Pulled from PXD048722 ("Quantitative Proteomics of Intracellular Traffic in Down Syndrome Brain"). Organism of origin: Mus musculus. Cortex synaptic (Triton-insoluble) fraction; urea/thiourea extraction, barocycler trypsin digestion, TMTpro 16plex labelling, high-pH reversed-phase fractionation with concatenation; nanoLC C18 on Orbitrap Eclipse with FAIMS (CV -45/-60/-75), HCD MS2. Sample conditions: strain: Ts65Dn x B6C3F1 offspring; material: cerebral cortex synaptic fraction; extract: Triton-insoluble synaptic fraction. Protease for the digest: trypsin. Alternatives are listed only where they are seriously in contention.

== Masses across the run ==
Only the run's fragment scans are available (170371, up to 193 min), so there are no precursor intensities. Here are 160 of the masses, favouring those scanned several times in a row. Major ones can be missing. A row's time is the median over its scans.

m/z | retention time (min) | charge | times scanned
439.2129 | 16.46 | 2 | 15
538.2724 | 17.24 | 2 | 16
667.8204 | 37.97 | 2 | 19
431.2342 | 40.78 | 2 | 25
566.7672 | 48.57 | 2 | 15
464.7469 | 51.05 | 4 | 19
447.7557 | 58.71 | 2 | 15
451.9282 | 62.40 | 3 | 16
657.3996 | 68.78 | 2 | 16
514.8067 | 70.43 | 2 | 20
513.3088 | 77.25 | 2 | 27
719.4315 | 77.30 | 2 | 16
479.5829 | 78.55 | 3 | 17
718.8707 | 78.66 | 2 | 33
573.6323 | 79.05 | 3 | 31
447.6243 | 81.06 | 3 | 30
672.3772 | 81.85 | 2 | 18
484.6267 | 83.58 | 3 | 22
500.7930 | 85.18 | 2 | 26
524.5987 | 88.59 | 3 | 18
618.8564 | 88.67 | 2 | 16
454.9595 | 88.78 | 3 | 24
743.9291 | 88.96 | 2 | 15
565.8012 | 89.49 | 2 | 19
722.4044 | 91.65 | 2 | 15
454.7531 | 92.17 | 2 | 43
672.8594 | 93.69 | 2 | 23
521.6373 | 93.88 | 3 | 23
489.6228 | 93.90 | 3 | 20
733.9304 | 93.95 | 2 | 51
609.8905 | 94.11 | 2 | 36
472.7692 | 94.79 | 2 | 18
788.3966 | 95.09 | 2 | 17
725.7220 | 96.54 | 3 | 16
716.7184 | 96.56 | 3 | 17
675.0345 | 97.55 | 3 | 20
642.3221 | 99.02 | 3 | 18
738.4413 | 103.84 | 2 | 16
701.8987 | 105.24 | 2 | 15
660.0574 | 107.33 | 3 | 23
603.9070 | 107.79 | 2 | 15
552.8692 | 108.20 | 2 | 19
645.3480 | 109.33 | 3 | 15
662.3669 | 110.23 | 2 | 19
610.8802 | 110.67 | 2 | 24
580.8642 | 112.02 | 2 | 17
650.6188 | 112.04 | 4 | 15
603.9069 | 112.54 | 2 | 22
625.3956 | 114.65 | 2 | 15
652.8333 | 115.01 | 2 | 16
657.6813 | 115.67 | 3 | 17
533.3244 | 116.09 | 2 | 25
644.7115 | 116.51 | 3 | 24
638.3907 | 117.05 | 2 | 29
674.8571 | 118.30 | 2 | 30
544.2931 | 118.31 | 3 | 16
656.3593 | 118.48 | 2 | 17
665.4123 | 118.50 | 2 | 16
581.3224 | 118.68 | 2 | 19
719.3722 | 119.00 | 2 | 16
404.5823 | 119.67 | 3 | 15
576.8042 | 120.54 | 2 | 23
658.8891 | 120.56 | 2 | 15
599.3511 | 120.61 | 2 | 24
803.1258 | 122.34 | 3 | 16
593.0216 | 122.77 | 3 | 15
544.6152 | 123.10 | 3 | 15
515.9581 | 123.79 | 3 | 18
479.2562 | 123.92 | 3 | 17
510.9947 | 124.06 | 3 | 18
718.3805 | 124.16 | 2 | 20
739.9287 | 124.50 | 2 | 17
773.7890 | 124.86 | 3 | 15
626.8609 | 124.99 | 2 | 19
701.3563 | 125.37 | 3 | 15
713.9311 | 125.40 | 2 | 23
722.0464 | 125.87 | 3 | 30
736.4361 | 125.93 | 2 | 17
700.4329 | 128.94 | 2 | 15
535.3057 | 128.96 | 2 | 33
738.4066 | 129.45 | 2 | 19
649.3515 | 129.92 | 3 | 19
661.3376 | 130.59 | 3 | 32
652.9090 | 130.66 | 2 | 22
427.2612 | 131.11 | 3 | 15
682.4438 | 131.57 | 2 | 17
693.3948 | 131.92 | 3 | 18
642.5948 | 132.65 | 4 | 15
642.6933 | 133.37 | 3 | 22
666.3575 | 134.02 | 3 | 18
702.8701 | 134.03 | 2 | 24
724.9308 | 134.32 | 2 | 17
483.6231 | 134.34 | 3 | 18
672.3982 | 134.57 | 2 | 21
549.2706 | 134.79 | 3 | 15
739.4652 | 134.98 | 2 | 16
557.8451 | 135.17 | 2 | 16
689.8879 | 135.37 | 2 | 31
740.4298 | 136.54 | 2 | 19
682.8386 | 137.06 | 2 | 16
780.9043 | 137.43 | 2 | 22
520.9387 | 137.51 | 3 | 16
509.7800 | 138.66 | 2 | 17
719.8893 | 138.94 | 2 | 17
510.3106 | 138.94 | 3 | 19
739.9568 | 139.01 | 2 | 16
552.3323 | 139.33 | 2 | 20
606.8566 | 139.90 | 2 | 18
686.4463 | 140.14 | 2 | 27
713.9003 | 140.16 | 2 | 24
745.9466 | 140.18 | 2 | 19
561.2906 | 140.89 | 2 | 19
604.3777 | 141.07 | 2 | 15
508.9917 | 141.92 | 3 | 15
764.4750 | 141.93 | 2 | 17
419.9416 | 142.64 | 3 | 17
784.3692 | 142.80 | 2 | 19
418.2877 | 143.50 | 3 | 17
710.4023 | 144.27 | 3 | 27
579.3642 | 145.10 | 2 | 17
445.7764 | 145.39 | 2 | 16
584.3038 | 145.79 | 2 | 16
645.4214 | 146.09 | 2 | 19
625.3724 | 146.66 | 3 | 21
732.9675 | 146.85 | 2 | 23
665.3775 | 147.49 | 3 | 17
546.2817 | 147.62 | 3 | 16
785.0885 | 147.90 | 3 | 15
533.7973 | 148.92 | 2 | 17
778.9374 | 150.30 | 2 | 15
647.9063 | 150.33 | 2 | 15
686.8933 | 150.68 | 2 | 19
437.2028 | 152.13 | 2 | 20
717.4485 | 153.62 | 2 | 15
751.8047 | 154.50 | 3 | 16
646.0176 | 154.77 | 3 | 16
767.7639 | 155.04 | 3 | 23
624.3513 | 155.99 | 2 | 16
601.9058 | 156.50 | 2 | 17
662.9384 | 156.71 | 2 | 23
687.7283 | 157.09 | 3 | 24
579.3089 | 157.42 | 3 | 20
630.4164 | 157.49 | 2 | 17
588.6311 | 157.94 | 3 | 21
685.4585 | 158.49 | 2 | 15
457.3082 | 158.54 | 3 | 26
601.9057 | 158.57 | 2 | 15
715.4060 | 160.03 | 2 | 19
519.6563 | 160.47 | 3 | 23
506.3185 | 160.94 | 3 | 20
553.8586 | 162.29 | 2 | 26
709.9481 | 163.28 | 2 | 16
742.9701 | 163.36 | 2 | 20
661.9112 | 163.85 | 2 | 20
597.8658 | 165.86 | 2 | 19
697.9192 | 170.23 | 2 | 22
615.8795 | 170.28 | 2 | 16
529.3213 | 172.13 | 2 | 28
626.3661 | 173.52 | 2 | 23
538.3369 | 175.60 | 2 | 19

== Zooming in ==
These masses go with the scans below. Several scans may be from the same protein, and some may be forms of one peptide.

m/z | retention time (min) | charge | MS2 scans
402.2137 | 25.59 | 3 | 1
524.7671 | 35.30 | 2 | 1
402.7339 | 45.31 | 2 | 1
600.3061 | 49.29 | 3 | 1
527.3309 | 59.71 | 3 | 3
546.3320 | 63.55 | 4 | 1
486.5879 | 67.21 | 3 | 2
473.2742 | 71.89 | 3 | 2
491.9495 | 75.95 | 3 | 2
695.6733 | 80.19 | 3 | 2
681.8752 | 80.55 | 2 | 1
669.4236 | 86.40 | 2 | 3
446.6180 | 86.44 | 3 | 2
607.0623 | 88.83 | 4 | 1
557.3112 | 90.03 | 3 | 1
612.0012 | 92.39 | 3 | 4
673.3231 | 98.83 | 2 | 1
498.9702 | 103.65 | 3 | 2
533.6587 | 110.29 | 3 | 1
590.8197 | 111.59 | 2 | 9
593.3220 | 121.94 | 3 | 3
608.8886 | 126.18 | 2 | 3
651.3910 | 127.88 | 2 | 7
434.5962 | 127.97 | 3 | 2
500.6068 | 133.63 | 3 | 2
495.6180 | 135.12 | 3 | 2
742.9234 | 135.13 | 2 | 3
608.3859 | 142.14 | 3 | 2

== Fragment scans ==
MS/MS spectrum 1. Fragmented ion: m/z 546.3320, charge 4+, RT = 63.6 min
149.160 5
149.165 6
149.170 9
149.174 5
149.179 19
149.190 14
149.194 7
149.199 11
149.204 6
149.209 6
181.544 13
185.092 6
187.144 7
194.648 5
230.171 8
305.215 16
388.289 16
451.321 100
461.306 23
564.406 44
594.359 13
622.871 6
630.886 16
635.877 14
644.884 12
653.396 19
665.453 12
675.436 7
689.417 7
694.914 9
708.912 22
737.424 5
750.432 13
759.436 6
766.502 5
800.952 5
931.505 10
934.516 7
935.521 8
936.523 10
Explained peaks: 451.321 y1 | 564.406 y2 | 708.912 b9^2+ | 305.215 tag ion | 635.877 b8-H2O^2+ | 750.432 b10-H2O^2+ | 594.359 b7^2+ | 665.453 y3 | 644.884 b8^2+ | 675.436 b3 | 759.436 b10^2+ | 800.952 b11-H2O^2+ | 766.502 y4
Peptide matches:
1) IK(+304.21)ELRENTQTTIK(+304.21) - high
Source protein: Heterogeneous nuclear ribonucleoprotein K (Hnrnpk, P61979)

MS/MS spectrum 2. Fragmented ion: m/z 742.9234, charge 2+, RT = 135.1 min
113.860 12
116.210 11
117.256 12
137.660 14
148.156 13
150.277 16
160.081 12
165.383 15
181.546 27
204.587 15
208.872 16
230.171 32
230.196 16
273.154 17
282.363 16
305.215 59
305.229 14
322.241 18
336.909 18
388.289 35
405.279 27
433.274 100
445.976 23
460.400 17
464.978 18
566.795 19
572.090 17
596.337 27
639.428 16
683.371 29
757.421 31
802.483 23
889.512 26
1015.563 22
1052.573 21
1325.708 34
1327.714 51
Explained peaks: 433.274 b1 | 305.215 tag ion | 683.371 b3 | 405.279 a1 | 596.337 b2 | 889.512 y5 | 802.483 y4 | 1052.573 y6
Peptide matches:
1) (+304.21)-QYSGK(+304.21)FF - fairly high
Source protein: Heterogeneous nuclear ribonucleoprotein K (Hnrnpk, P61979)

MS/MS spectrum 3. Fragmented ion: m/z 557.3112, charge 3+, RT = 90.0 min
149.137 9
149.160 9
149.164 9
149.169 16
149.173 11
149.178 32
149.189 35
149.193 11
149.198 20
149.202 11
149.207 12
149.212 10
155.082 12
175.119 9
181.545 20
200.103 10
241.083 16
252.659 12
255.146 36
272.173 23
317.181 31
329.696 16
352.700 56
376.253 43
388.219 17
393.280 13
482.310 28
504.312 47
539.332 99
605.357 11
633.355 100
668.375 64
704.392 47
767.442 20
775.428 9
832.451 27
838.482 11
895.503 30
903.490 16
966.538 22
Explained peaks: 633.355 b3 | 539.332 y5 | 668.375 y6 | 504.312 b2 | 704.392 b4 | 376.253 b1 | 255.146 y2-NH3 | 895.503 y9 | 482.310 y4 | 832.451 b6 | 272.173 y2 | 966.538 y10 | 767.442 y7 | 903.490 b7 | 155.082 GP internal | 605.357 a3 | 838.482 y8 | 200.103 AAG internal | 775.428 b5 | 175.119 y1
Peptide matches:
1) (+304.21)-AQEAAGAVEGPLPR - high
Source protein: Spectrin beta chain (Sptbn4, Q8VIE5)

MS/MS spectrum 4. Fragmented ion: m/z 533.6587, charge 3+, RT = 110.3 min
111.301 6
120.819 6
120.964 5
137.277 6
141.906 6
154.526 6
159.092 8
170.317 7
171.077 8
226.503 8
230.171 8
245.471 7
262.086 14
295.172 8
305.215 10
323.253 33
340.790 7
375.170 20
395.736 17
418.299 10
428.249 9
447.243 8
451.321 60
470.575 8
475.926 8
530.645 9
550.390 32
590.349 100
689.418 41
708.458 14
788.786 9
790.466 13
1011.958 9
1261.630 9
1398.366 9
Explained peaks: 590.349 b3 | 451.321 y1 | 689.418 b4 | 550.390 y2 | 708.458 y4 | 790.466 b5 | 418.299 b1 | 305.215 tag ion
Peptide matches:
1) (+304.21)-IGDVTTSAVK(+304.21) - high
Source protein: YTH domain-containing family protein 1 (Ythdf1, P59326)

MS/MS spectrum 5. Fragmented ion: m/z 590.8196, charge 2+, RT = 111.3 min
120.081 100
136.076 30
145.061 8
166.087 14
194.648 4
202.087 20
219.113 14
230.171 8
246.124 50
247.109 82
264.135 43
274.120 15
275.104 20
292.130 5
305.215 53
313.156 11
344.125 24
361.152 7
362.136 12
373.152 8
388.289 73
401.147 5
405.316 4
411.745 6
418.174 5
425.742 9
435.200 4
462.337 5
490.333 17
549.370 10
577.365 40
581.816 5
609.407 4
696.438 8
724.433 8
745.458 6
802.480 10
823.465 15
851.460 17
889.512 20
Compared with scan 2, this peptide measures about 304.21 Da lighter. The peaks in common include that scan's y4 and y5. Moved by the same mass: scan 2's b2 to 292.130.
Explained peaks: 120.081 immonium F | 305.215 tag ion | 264.135 a2 | 577.365 SGK(+304.21) internal | 136.076 immonium Y | 889.512 y5 | 275.104 b2-NH3 | 490.333 GK(+304.21) internal | 851.460 b5-NH3 | 274.120 b2-H2O | 166.087 y1 | 362.136 b3-NH3 | 313.156 y2 | 802.480 y4 | 425.742 b5-H2O^2+ | 724.433 SGK(+304.21)F internal | 145.061 SG internal | 361.152 b3-H2O | 745.458 y3 | 418.174 b4-H2O | 292.130 b2 | 462.337 GK(+304.21)-CO internal | 581.816 parent-H2O^2+
Peptide matches:
1) QYSGK(+304.21)FF - high
Source protein: Heterogeneous nuclear ribonucleoprotein K (Hnrnpk, P61979)

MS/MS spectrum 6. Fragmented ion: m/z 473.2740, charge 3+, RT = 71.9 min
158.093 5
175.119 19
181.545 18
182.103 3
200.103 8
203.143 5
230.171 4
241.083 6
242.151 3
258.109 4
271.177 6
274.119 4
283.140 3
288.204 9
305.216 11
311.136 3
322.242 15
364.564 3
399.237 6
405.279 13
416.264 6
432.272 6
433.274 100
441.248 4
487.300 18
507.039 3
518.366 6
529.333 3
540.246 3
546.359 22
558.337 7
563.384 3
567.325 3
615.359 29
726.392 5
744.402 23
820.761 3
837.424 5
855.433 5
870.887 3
Explained peaks: 433.274 b1 | 615.359 y6 | 744.402 y7 | 546.359 b2 | 175.119 y1 | 487.300 y4 | 405.279 a1 | 305.216 tag ion | 288.204 y2 | 200.103 AQ internal | 558.337 y5 | 518.366 a2 | 271.177 y2-NH3 | 399.237 y3-NH3 | 416.264 y3 | 855.433 y8-NH3 | 726.392 y7-H2O | 158.093 y1-NH3 | 258.109 QE internal | 529.333 b2-NH3 | 242.151 LQ internal
Peptide matches:
1) (+304.21)-QLQEGAAQLR - high
Source protein: Spectrin beta chain (Sptbn4, Q8VIE5)

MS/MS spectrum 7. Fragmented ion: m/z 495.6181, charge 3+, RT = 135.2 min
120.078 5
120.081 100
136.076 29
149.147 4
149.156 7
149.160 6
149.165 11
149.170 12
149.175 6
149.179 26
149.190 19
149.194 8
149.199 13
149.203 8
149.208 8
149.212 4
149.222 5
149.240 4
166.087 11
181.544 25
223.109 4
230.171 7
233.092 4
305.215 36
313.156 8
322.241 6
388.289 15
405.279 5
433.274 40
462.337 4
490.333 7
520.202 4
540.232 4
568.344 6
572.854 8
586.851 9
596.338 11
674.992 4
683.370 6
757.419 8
Same neutral mass as scan 2, in a different charge state and at about the same time. The peaks in common include that scan's b1, b2 and b3.
Explained peaks: 120.081 immonium F | 433.274 b1 | 305.215 tag ion | 136.076 immonium Y | 166.087 y1 | 596.338 b2 | 586.851 b5^2+ | 313.156 y2 | 490.333 GK(+304.21) internal | 568.344 a2 | 683.370 b3 | 405.279 a1 | 462.337 GK(+304.21)-CO internal
Peptide matches:
1) (+304.21)-QYSGK(+304.21)FF - fairly high
Source protein: Heterogeneous nuclear ribonucleoprotein K (Hnrnpk, P61979)

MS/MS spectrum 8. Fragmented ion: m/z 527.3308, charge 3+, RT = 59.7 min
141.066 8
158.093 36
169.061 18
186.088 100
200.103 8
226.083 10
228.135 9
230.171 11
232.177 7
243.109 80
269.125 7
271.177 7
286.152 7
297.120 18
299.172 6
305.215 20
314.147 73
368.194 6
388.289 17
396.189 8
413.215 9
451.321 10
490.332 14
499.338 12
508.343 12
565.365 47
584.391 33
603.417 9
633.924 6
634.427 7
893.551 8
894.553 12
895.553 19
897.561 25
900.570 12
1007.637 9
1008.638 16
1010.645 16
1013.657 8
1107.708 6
Explained peaks: 186.088 b2 | 243.109 b3 | 314.147 b4 | 565.365 y3 | 158.093 a2 | 584.391 y6^2+ | 305.215 tag ion | 169.061 b2-NH3 | 297.120 b4-NH3 | 490.332 y2-H2O | 508.343 y2 | 499.338 y4^2+ | 226.083 b3-NH3 | 451.321 y1 | 228.135 GAV internal | 603.417 IGK(+304.21) internal | 413.215 b5 | 200.103 AGA internal | 396.189 b5-NH3 | 634.427 y7^2+ iso1 | 286.152 a4 | 633.924 y7^2+ | 299.172 AGAV internal
Peptide matches:
1) NAGAVIGK(+304.21)GGK(+304.21) - high
Source protein: Heterogeneous nuclear ribonucleoprotein K (Hnrnpk, P61979)

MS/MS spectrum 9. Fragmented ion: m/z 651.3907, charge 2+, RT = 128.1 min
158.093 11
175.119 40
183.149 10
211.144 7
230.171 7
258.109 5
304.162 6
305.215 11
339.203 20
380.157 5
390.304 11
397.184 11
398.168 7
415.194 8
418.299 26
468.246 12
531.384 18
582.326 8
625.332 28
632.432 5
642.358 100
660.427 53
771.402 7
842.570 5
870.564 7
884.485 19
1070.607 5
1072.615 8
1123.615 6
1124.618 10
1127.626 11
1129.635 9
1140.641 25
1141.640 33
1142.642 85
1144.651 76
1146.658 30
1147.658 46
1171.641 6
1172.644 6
Explained peaks: 642.358 y5 | 660.427 b3 | 175.119 y1 | 625.332 y5-NH3 | 418.299 b1 | 339.203 PLQ internal | 884.485 y7 | 531.384 b2 | 468.246 EPLQ internal | 390.304 a1 | 305.215 tag ion | 158.093 y1-NH3 | 183.149 PL-CO internal | 415.194 y3-NH3 | 211.144 PL internal | 771.402 y6 | 870.564 b5 | 304.162 y2 | 258.109 QE internal | 632.432 a3 | 842.570 a5
Peptide matches:
1) (+304.21)-LLEPLQER - high
Source protein: Spectrin beta chain (Sptbn4, Q8VIE5)

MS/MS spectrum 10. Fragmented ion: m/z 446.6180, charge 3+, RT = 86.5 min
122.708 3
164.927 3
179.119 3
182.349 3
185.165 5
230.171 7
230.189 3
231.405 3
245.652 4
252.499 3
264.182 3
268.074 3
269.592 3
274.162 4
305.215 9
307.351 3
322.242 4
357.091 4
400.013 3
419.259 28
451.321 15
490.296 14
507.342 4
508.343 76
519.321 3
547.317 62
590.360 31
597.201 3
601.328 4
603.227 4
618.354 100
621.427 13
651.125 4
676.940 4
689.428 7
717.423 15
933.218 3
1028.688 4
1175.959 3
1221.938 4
Explained peaks: 618.354 b4 | 508.343 y2 | 547.317 b3 | 590.360 a4 | 419.259 b1 | 717.423 b5 | 451.321 y1 | 490.296 b2 | 621.427 y3 | 305.215 tag ion | 689.428 a5 | 601.328 b4-NH3 | 519.321 a3
Peptide matches:
1) (+304.21)-NAGAVIGK(+304.21) - high
Source protein: Heterogeneous nuclear ribonucleoprotein K (Hnrnpk, P61979)

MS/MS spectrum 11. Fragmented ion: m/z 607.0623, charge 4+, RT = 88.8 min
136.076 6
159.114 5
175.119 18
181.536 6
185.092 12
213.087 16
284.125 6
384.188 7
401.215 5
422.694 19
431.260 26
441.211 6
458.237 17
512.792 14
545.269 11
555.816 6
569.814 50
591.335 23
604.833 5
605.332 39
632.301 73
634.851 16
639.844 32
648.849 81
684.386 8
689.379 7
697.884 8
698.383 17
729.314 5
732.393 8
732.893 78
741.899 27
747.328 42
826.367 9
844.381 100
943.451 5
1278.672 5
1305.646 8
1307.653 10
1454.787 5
Explained peaks: 844.381 y8 | 648.849 b9^2+ | 732.893 b11-H2O^2+ | 632.301 y6 | 569.814 b7^2+ | 747.328 y7 | 605.332 b8^2+ | 639.844 b9-H2O^2+ | 741.899 b11^2+ | 431.260 b5^2+ | 422.694 y8^2+ | 175.119 y1 | 698.383 b10^2+ | 458.237 y4 | 213.087 PD internal | 512.792 b6^2+ | 185.092 PD-CO internal | 545.269 y5 | 826.367 y8-H2O | 689.379 b10-H2O^2+ | 384.188 y3-NH3 | 136.076 immonium Y | 284.125 GPE internal | 441.211 y4-NH3 | 401.215 y3 | 729.314 y7-H2O | 943.451 y9 | 1278.672 b9-H2O
Peptide matches:
1) (+304.21)-ALRTDYNASVSVPDSSGPER - high
Source protein: Heterogeneous nuclear ribonucleoprotein K (Hnrnpk, P61979)

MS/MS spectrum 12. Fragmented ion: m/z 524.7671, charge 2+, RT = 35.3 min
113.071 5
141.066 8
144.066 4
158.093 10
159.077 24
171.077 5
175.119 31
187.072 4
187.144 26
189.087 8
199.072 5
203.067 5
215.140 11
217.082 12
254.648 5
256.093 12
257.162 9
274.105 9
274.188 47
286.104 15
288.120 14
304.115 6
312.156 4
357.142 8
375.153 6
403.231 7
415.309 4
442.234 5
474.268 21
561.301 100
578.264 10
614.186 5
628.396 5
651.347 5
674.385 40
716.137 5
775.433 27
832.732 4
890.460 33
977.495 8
Explained peaks: 561.301 y5 | 274.188 y2 | 674.385 y6 | 890.460 y8 | 175.119 y1 | 775.433 y7 | 187.144 TL-CO internal | 159.077 b2 | 474.268 y4 | 286.104 SDT-H2O internal | 288.120 SAE internal | 256.093 b3-H2O | 217.082 DT internal | 215.140 TL internal | 158.093 y1-NH3 | 257.162 y2-NH3 | 274.105 b3 | 189.087 DT-CO internal | 141.066 b2-H2O | 977.495 y9 | 357.142 b4-H2O | 403.231 y3 | 375.153 b4 | 304.115 SDT internal | 199.072 DT-H2O internal | 203.067 SD internal
Peptide matches:
1) ASDTLSAEVR - high
Source protein: Spectrin beta chain (Sptbn4, Q8VIE5)

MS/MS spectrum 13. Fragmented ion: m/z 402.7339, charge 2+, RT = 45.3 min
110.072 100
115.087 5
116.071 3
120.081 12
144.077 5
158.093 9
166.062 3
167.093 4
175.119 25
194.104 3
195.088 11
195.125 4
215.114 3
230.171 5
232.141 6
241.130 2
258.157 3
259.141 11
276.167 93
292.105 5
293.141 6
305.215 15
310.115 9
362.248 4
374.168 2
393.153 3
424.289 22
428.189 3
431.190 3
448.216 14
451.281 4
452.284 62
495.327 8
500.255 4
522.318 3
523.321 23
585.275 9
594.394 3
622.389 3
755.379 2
Explained peaks: no ion series assigned
Peptide matches: unassigned

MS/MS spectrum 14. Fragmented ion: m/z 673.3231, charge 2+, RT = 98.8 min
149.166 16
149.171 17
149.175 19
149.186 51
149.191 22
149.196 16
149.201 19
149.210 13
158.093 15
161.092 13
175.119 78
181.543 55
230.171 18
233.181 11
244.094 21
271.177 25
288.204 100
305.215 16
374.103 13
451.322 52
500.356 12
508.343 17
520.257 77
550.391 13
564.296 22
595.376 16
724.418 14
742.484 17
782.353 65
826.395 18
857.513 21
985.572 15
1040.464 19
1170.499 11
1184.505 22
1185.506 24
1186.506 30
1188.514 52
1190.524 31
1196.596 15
Explained peaks: 288.204 y2 | 175.119 y1 | 520.257 y4 | 782.353 y6 | 271.177 y2-NH3 | 564.296 b3 | 826.395 b5 | 305.215 tag ion | 158.093 y1-NH3
Peptide matches:
1) (+304.21)-GSDFDCELR - fairly high
Source protein: Heterogeneous nuclear ribonucleoprotein K (Hnrnpk, P61979)

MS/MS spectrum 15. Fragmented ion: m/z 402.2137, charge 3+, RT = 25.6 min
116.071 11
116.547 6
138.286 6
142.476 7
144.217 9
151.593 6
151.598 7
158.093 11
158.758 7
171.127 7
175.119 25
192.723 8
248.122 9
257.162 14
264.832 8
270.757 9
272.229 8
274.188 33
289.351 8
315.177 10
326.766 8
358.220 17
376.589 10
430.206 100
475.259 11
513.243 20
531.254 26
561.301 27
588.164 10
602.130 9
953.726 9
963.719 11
Compared with scan 12, the neutral mass is about 156.10 Da heavier. Recurring here: scan 12's y1, y2 and y5. Moved by the same mass: that scan's b2 to 315.177 (b3 here), b3 to 430.206 (b4 here), b4 to 531.254 (b5 here).
Explained peaks: 430.206 b4 | 274.188 y2 | 561.301 y5 | 531.254 b5 | 175.119 y1 | 513.243 b5-H2O | 257.162 y2-NH3 | 158.093 b3^2+ | 315.177 b3
Peptide matches:
1) RASDTLSAEVR - high
Source protein: Spectrin beta chain (Sptbn4, Q8VIE5)

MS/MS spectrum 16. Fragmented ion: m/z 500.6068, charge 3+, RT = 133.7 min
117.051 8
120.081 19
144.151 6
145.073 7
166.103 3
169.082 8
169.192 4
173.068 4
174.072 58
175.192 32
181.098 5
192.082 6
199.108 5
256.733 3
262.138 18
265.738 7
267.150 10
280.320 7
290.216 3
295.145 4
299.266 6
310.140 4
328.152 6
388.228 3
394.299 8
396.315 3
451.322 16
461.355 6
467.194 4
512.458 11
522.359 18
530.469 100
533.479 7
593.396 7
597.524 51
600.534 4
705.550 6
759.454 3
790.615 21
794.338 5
Explained peaks: 120.081 immonium F | 522.359 y2 | 451.322 y1 | 267.150 a2 | 593.396 y3 | 794.338 b7 | 467.194 b4 | 295.145 b2
Peptide matches:
1) FFGDPTELAAK(+304.21) - fairly high
Source protein: Spectrin beta chain (Sptbn4, Q8VIE5)

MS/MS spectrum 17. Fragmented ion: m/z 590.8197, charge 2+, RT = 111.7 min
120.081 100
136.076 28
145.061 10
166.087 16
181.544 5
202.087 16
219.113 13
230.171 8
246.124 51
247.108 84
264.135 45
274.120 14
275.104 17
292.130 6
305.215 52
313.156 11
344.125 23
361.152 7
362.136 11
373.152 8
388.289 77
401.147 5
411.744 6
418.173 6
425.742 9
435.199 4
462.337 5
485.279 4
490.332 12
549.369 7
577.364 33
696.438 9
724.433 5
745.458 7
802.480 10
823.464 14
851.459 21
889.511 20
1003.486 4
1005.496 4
The same precursor as scan 5 and at about the same time. Recurring here: scan 5's b2, y1, y2, y3, y4 and y5.
Explained peaks: 120.081 immonium F | 305.215 tag ion | 264.135 a2 | 577.364 SGK(+304.21) internal | 136.076 immonium Y | 851.459 b5-NH3 | 889.511 y5 | 275.104 b2-NH3 | 166.087 y1 | 274.120 b2-H2O | 490.332 GK(+304.21) internal | 313.156 y2 | 362.136 b3-NH3 | 145.061 SG internal | 802.480 y4 | 425.742 b5-H2O^2+ | 745.458 y3 | 361.152 b3-H2O | 418.173 b4-H2O | 292.130 b2 | 724.433 SGK(+304.21)F internal | 462.337 GK(+304.21)-CO internal
Peptide matches:
1) QYSGK(+304.21)FF - high
Source protein: Heterogeneous nuclear ribonucleoprotein K (Hnrnpk, P61979)

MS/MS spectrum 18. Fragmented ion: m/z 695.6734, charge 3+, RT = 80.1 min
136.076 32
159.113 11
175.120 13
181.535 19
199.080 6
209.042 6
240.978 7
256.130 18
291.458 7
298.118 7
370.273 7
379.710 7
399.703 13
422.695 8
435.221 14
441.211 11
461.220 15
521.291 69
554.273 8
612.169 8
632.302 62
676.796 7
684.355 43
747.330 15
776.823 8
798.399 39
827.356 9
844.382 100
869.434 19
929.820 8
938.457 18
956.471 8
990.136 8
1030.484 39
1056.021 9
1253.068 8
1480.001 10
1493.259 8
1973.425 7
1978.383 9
Against scan 11, this peptide measures about 340.22 Da lighter. Shared peaks include that scan's y1, y6, y7, y8 and y8^2+.
Explained peaks: 844.382 y8 | 521.291 b2 | 632.302 y6 | 684.355 b3 | 1030.484 y10 | 798.399 b4 | 136.076 immonium Y | 869.434 b5 | 938.457 b6-H2O | 747.330 y7 | 175.120 y1 | 441.211 y4-NH3 | 827.356 y8-NH3 | 956.471 b6 | 422.695 y8^2+
Peptide matches:
1) (+304.21)-TDYNASVSVPDSSGPER - high
Source protein: Heterogeneous nuclear ribonucleoprotein K (Hnrnpk, P61979)

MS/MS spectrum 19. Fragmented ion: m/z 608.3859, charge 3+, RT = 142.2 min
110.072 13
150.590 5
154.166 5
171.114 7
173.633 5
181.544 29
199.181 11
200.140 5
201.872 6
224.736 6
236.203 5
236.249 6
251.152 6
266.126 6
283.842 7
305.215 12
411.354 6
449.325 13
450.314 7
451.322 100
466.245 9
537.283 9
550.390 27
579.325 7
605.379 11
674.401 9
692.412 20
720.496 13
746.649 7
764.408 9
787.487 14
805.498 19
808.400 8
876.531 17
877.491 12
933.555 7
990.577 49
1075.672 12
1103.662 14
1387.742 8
Explained peaks: 451.322 y1 | 990.577 b10 | 550.390 y2 | 692.412 b6 | 805.498 b7 | 876.531 b8 | 1103.662 b11 | 787.487 b7-H2O | 720.496 y4 | 110.072 immonium H | 305.215 tag ion | 1075.672 a11 | 199.181 a2 | 605.379 b5 | 674.401 b6-H2O | 466.245 IHQS internal | 933.555 b9 | 171.114 GI internal | 266.126 HQ internal | 251.152 IH internal
Peptide matches:
1) LLIHQSLAGGIIGVK(+304.21) - high
Source protein: Heterogeneous nuclear ribonucleoprotein K (Hnrnpk, P61979)

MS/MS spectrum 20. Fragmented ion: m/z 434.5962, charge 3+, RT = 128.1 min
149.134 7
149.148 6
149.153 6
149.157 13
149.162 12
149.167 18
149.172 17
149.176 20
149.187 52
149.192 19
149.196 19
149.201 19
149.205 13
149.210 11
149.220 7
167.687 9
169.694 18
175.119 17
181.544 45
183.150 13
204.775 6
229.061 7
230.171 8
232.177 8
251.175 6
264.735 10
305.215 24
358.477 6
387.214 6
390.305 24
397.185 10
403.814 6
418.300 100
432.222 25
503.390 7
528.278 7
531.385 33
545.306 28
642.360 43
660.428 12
The same neutral mass as scan 9, at another charge and at about the same time. Shared peaks include scan 9's b1, b2, b3, y1 and y5.
Explained peaks: 418.300 b1 | 642.360 y5 | 531.385 b2 | 545.306 y4 | 432.222 y3 | 305.215 tag ion | 390.305 a1 | 175.119 y1 | 660.428 b3 | 528.278 y4-NH3 | 503.390 a2
Peptide matches:
1) (+304.21)-LLEPLQER - high
Source protein: Spectrin beta chain (Sptbn4, Q8VIE5)

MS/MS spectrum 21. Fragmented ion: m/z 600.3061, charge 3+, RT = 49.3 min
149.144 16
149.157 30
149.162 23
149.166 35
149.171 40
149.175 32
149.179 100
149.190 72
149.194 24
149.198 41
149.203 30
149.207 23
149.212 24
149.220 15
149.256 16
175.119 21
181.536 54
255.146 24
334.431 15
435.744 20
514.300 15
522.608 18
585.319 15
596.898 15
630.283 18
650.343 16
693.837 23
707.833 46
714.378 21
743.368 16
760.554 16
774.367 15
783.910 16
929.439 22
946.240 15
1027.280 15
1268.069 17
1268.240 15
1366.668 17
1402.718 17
Explained peaks: 707.833 b12^2+ | 255.146 y2-NH3 | 929.439 b8 | 175.119 y1 | 714.378 y6 | 435.744 y7^2+ | 630.283 b5 | 743.368 b6 | 514.300 y4 | 585.319 y10^2+
Peptide matches:
1) SERQELADRAEELPR - high
Source protein: Spectrin beta chain (Sptbn4, Q8VIE5)

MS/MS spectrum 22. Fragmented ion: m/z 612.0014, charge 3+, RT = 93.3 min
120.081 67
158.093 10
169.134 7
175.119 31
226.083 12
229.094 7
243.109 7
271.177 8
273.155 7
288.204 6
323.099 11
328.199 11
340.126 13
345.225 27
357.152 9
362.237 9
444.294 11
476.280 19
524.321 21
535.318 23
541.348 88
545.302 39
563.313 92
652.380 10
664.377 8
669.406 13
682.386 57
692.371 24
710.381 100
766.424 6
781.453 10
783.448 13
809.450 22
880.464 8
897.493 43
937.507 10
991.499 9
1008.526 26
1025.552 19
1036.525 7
Explained peaks: 710.381 b5 | 563.313 b4 | 541.348 y5 | 120.081 immonium F | 682.386 a5 | 897.493 y8 | 545.302 b4-H2O | 175.119 y1 | 345.225 y3 | 1008.526 y9-NH3 | 692.371 b5-H2O | 535.318 a4 | 809.450 b6 | 524.321 y5-NH3 | 1025.552 y9 | 476.280 b3 | 783.448 y7 | 669.406 y6 | 444.294 y4 | 328.199 y3-NH3 | 781.453 a6 | 158.093 y1-NH3 | 652.380 y6-NH3 | 937.507 b7 | 357.152 QNN internal | 362.237 b1 | 271.177 y5^2+ | 880.464 y8-NH3 | 243.109 QN internal | 229.094 NN internal | 288.204 y2 | 766.424 y7-NH3
Peptide matches:
1) (+304.21)-GGGSFVQNNQPVGLR - high
Source protein: Kinesin-1 heavy chain (Kif5b, Q61768)

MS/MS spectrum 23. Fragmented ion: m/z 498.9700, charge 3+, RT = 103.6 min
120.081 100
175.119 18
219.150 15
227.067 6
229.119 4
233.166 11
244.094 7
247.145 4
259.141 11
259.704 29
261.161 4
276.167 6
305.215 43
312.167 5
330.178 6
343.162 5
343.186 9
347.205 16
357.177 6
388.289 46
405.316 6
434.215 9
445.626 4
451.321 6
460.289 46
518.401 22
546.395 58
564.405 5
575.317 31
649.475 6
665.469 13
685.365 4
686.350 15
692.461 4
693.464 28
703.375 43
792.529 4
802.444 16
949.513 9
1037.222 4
Explained peaks: 120.081 immonium F | 546.395 b2 | 460.289 y4 | 703.375 y6 | 305.215 tag ion | 575.317 y5 | 693.464 b3 | 518.401 a2 | 175.119 y1 | 802.444 y7 | 347.205 y3 | 686.350 y6-NH3 | 219.150 FV-CO internal | 665.469 a3 | 233.166 LF-CO internal | 259.141 y2-NH3 | 949.513 y8 | 343.186 y6-H2O^2+ | 244.094 QD internal | 357.177 QDL internal | 405.316 a1 | 330.178 y3-NH3 | 276.167 y2 | 343.162 VQD internal | 685.365 y6-H2O | 229.119 DL internal | 792.529 b4 | 261.161 LF internal | 247.145 FV internal
Peptide matches:
1) K(+304.21)LFVQDLATR - fairly high
Source protein: Kinesin-1 heavy chain (Kif5b, Q61768)

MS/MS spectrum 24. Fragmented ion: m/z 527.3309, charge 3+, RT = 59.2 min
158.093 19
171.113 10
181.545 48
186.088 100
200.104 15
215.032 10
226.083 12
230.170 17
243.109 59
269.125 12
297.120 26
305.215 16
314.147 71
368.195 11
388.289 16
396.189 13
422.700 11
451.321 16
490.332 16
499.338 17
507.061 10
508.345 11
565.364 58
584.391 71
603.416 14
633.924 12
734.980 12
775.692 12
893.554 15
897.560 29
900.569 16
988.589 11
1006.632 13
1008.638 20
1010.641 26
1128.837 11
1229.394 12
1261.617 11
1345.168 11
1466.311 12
The same precursor as scan 8 and at about the same time. Shared peaks include that scan's b3, b4, y1, y2, y3, y4^2+, y6^2+ and y7^2+.
Explained peaks: 186.088 b2 | 314.147 b4 | 584.391 y6^2+ | 243.109 b3 | 565.364 y3 | 297.120 b4-NH3 | 158.093 a2 | 499.338 y4^2+ | 451.321 y1 | 490.332 y2-H2O | 305.215 tag ion | 200.104 AGA internal | 603.416 IGK(+304.21) internal | 396.189 b5-NH3 | 226.083 b3-NH3 | 633.924 y7^2+ | 508.345 y2 | 171.113 AV internal
Peptide matches:
1) NAGAVIGK(+304.21)GGK(+304.21) - high
Source protein: Heterogeneous nuclear ribonucleoprotein K (Hnrnpk, P61979)

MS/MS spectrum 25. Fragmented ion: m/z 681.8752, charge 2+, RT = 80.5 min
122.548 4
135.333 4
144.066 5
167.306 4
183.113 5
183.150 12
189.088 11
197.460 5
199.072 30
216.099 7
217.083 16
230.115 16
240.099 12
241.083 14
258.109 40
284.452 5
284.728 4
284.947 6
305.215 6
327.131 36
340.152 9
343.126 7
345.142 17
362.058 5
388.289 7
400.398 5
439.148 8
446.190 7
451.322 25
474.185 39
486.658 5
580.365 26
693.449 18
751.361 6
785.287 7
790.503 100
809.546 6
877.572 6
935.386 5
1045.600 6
Explained peaks: 790.503 y4 | 258.109 QE internal | 474.185 b4 | 327.131 b3-H2O | 199.072 b2-H2O | 580.365 y2 | 451.322 y1 | 693.449 y3 | 345.142 b3 | 230.115 TQ internal | 217.083 b2 | 240.099 QE-H2O internal | 189.088 a2 | 446.190 a4 | 305.215 tag ion
Peptide matches:
1) DTQEVPLEK(+304.21) - high
Source protein: YTH domain-containing family protein 1 (Ythdf1, P59326) (or a close relative)

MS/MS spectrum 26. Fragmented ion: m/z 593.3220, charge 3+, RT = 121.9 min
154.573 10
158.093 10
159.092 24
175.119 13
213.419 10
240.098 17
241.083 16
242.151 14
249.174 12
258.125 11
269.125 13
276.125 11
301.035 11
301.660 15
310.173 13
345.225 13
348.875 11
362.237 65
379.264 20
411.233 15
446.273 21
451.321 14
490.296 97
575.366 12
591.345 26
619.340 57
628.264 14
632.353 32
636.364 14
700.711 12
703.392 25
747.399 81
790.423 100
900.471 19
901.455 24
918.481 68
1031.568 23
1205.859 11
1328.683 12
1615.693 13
Explained peaks: 790.423 y7 | 490.296 b2 | 747.399 b4 | 918.481 y8 | 362.237 b1 | 619.340 b3 | 632.353 y5 | 591.345 a3 | 703.392 y6 | 159.092 immonium W | 901.455 y8-NH3 | 1031.568 y9 | 446.273 y4 | 900.471 y8-H2O | 242.151 QL internal | 345.225 y3 | 175.119 y1 | 258.125 AW internal | 158.093 y1-NH3
Peptide matches:
1) (+304.21)-GQEQLQSAWTGLR - high
Source protein: Spectrin beta chain (Sptbn4, Q8VIE5)

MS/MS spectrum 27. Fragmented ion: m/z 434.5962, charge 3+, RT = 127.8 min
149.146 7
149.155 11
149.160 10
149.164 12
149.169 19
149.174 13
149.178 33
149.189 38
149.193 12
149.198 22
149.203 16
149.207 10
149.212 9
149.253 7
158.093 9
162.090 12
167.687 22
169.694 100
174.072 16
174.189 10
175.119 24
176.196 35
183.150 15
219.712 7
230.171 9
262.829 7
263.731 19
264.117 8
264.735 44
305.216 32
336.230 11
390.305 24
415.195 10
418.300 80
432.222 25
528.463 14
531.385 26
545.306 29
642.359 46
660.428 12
The same precursor as scan 20 and at about the same time. Recurring here: scan 20's b1, b2, b3, y1, y3, y4 and y5.
Explained peaks: 418.300 b1 | 642.359 y5 | 305.216 tag ion | 545.306 y4 | 531.385 b2 | 432.222 y3 | 390.305 a1 | 175.119 y1 | 660.428 b3 | 415.195 y3-NH3 | 158.093 y1-NH3
Peptide matches:
1) (+304.21)-LLEPLQER - high
Source protein: Spectrin beta chain (Sptbn4, Q8VIE5)

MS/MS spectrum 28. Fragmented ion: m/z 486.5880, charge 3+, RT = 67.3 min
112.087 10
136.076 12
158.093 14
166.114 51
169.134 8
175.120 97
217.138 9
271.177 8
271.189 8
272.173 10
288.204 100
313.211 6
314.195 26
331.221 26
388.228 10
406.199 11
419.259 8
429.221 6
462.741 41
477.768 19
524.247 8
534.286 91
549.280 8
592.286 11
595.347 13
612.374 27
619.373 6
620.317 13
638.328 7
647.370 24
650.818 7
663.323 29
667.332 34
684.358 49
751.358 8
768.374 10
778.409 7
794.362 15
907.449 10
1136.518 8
Explained peaks: 175.120 y1 | 534.286 b3 | 166.114 y2^2+ | 462.741 y7^2+ | 663.323 y5-NH3 | 331.221 y2 | 314.195 y2-NH3 | 647.370 b4 | 794.362 y6-NH3 | 158.093 y1-NH3 | 136.076 immonium Y | 592.286 y4-NH3 | 406.199 y6^2+ | 907.449 y7-NH3 | 112.087 immonium R-NH3 | 419.259 b2 | 778.409 b5 | 429.221 y3-NH3 | 313.211 y2-H2O | 619.373 a4
Peptide matches:
1) (+304.21)-GGDLMAYDRR - high
Source protein: Heterogeneous nuclear ribonucleoprotein K (Hnrnpk, P61979)

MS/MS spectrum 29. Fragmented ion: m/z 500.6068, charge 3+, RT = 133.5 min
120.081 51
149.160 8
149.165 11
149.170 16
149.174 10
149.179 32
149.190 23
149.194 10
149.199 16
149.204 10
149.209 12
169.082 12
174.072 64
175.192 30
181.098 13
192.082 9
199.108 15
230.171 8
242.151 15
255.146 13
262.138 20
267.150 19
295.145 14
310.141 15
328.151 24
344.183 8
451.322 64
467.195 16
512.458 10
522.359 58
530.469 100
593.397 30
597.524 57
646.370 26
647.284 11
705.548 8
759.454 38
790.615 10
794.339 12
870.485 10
Same precursor as scan 16 and at about the same time. The peaks in common include that scan's b2, b4, b7, y1, y2 and y3.
Explained peaks: 451.322 y1 | 522.359 y2 | 120.081 immonium F | 593.397 y3 | 328.151 PTE internal | 267.150 a2 | 467.195 b4 | 310.141 PTE-H2O internal | 295.145 b2 | 794.339 b7 | 647.284 b6-H2O | 344.183 TEL internal
Peptide matches:
1) FFGDPTELAAK(+304.21) - high
Source protein: Spectrin beta chain (Sptbn4, Q8VIE5)

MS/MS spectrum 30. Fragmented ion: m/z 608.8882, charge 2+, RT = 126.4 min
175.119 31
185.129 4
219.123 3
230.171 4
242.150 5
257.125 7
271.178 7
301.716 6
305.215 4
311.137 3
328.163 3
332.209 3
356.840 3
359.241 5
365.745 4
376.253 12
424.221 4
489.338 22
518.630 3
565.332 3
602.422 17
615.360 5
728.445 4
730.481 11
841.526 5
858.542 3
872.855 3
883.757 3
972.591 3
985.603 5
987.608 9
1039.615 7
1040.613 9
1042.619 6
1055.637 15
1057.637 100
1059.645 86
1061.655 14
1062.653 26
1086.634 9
Explained peaks: 175.119 y1 | 489.338 b2 | 602.422 b3 | 376.253 b1 | 730.481 b4 | 271.178 y2-NH3 | 841.526 y7 | 359.241 y3 | 615.360 y5 | 728.445 y6 | 305.215 tag ion | 858.542 b5 | 328.163 QQA internal
Peptide matches:
1) (+304.21)-ALLQQALR - high
Source protein: Spectrin beta chain (Sptbn4, Q8VIE5)

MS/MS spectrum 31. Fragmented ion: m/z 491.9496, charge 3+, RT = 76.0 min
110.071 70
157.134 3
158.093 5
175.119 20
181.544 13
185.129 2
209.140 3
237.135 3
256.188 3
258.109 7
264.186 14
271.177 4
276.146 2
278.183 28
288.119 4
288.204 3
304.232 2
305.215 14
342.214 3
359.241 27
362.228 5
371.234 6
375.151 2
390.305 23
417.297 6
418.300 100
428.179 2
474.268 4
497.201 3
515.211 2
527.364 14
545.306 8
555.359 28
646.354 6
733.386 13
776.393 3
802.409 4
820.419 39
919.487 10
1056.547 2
Explained peaks: 418.300 b1 | 110.071 immonium H | 820.419 y8 | 555.359 b2 | 278.183 b2^2+ | 359.241 y3 | 390.305 a1 | 175.119 y1 | 305.215 tag ion | 527.364 a2 | 733.386 y7 | 919.487 y9 | 545.306 y5 | 258.109 ADA internal | 646.354 y6 | 371.234 b4^2+ | 158.093 y1-NH3 | 362.228 b4-H2O^2+ | 288.119 TAD internal | 474.268 y4 | 271.177 y2-NH3 | 802.409 y8-H2O | 209.140 HV-CO internal | 237.135 HV internal | 157.134 AL-CO internal | 342.214 y3-NH3 | 288.204 y2 | 375.151 STAD internal | 185.129 AL internal | 1056.547 y10
Peptide matches:
1) (+304.21)-LHVSSTADALR - high
Source protein: Spectrin beta chain (Sptbn4, Q8VIE5)

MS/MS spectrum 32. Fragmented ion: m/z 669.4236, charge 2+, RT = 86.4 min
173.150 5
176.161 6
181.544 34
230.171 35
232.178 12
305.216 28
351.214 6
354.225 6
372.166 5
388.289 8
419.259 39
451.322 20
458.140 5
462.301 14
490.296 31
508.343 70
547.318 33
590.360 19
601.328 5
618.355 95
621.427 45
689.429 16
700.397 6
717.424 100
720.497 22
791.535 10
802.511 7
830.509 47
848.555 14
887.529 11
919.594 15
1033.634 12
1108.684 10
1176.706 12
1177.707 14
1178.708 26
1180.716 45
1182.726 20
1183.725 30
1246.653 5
The same neutral mass as scan 10, in a different charge state and at about the same time. Shared peaks include that scan's b1, b2, b3, b4, b5, y1, y2 and y3.
Explained peaks: 717.424 b5 | 618.355 b4 | 508.343 y2 | 830.509 b6 | 621.427 y3 | 419.259 b1 | 547.318 b3 | 490.296 b2 | 305.216 tag ion | 720.497 y4 | 451.322 y1 | 590.360 a4 | 689.429 a5 | 919.594 y7 | 462.301 a2 | 848.555 y6 | 887.529 b7 | 791.535 y5 | 802.511 a6 | 700.397 b5-NH3 | 601.328 b4-NH3
Peptide matches:
1) (+304.21)-NAGAVIGK(+304.21) - high
Source protein: Heterogeneous nuclear ribonucleoprotein K (Hnrnpk, P61979)

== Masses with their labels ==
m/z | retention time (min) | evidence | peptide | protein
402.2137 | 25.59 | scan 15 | RASDTLSAEVR | Sptbn4
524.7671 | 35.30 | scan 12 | ASDTLSAEVR | Sptbn4
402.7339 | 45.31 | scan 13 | no label | -
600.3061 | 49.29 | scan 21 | SERQELADRAEELPR | Sptbn4
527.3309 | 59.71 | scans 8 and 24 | NAGAVIGK(+304.21)GGK(+304.21) | Hnrnpk
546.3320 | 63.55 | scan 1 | IK(+304.21)ELRENTQTTIK(+304.21) | Hnrnpk
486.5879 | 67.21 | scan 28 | (+304.21)-GGDLMAYDRR | Hnrnpk
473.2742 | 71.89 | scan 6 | (+304.21)-QLQEGAAQLR | Sptbn4
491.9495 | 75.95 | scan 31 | (+304.21)-LHVSSTADALR | Sptbn4
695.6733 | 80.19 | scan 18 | (+304.21)-TDYNASVSVPDSSGPER | Hnrnpk
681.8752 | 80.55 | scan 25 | DTQEVPLEK(+304.21) | Ythdf1 (or a close relative)
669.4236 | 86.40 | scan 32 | (+304.21)-NAGAVIGK(+304.21) | Hnrnpk
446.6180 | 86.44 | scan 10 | (+304.21)-NAGAVIGK(+304.21) | Hnrnpk
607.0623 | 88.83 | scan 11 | (+304.21)-ALRTDYNASVSVPDSSGPER | Hnrnpk
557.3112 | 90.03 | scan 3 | (+304.21)-AQEAAGAVEGPLPR | Sptbn4
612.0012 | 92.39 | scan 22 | (+304.21)-GGGSFVQNNQPVGLR | Kif5b
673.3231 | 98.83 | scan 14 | (+304.21)-GSDFDCELR | Hnrnpk
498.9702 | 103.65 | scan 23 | K(+304.21)LFVQDLATR | Kif5b
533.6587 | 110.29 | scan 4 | (+304.21)-IGDVTTSAVK(+304.21) | Ythdf1
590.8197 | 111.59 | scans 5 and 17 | QYSGK(+304.21)FF | Hnrnpk
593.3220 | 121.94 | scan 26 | (+304.21)-GQEQLQSAWTGLR | Sptbn4
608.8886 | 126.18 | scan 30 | (+304.21)-ALLQQALR | Sptbn4
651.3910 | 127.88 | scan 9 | (+304.21)-LLEPLQER | Sptbn4
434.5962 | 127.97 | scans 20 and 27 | (+304.21)-LLEPLQER | Sptbn4
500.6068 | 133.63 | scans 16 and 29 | FFGDPTELAAK(+304.21) | Sptbn4
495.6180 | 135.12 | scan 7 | (+304.21)-QYSGK(+304.21)FF | Hnrnpk
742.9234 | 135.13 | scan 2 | (+304.21)-QYSGK(+304.21)FF | Hnrnpk
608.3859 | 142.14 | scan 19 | LLIHQSLAGGIIGVK(+304.21) | Hnrnpk

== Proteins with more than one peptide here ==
- Scans 1, 2, 5, 7, 8, 10, 11, 14, 17, 18, 19, 24, 28 and 32: 9 peptides of Heterogeneous nuclear ribonucleoprotein K (Hnrnpk, P61979). These scans cover residues 53-63, 67-86, 140-163, 167-179, 317-326 and 457-463 of its 463 residues.
- Scans 3, 6, 9, 12, 15, 16, 20, 21, 26, 27, 29, 30 and 31: 10 peptides of Spectrin beta chain (Sptbn4, Q8VIE5). These scans cover residues 709-716, 1103-1116, 1496-1503, 1591-1603, 1889-1898, 1932-1942, 2129-2139, 2159-2169 and 2227-2241 of its 2561 residues.
- Scans 4 and 25: 2 peptides of YTH domain-containing family protein 1 (Ythdf1, P59326). These scans cover residues 192-201 and 507-515 of its 559 residues. 1 of the peptides could also come from a close relative.
- Scans 22 and 23: 2 peptides of Kinesin-1 heavy chain (Kif5b, Q61768). These scans cover residues 801-810 and 942-956 of its 963 residues.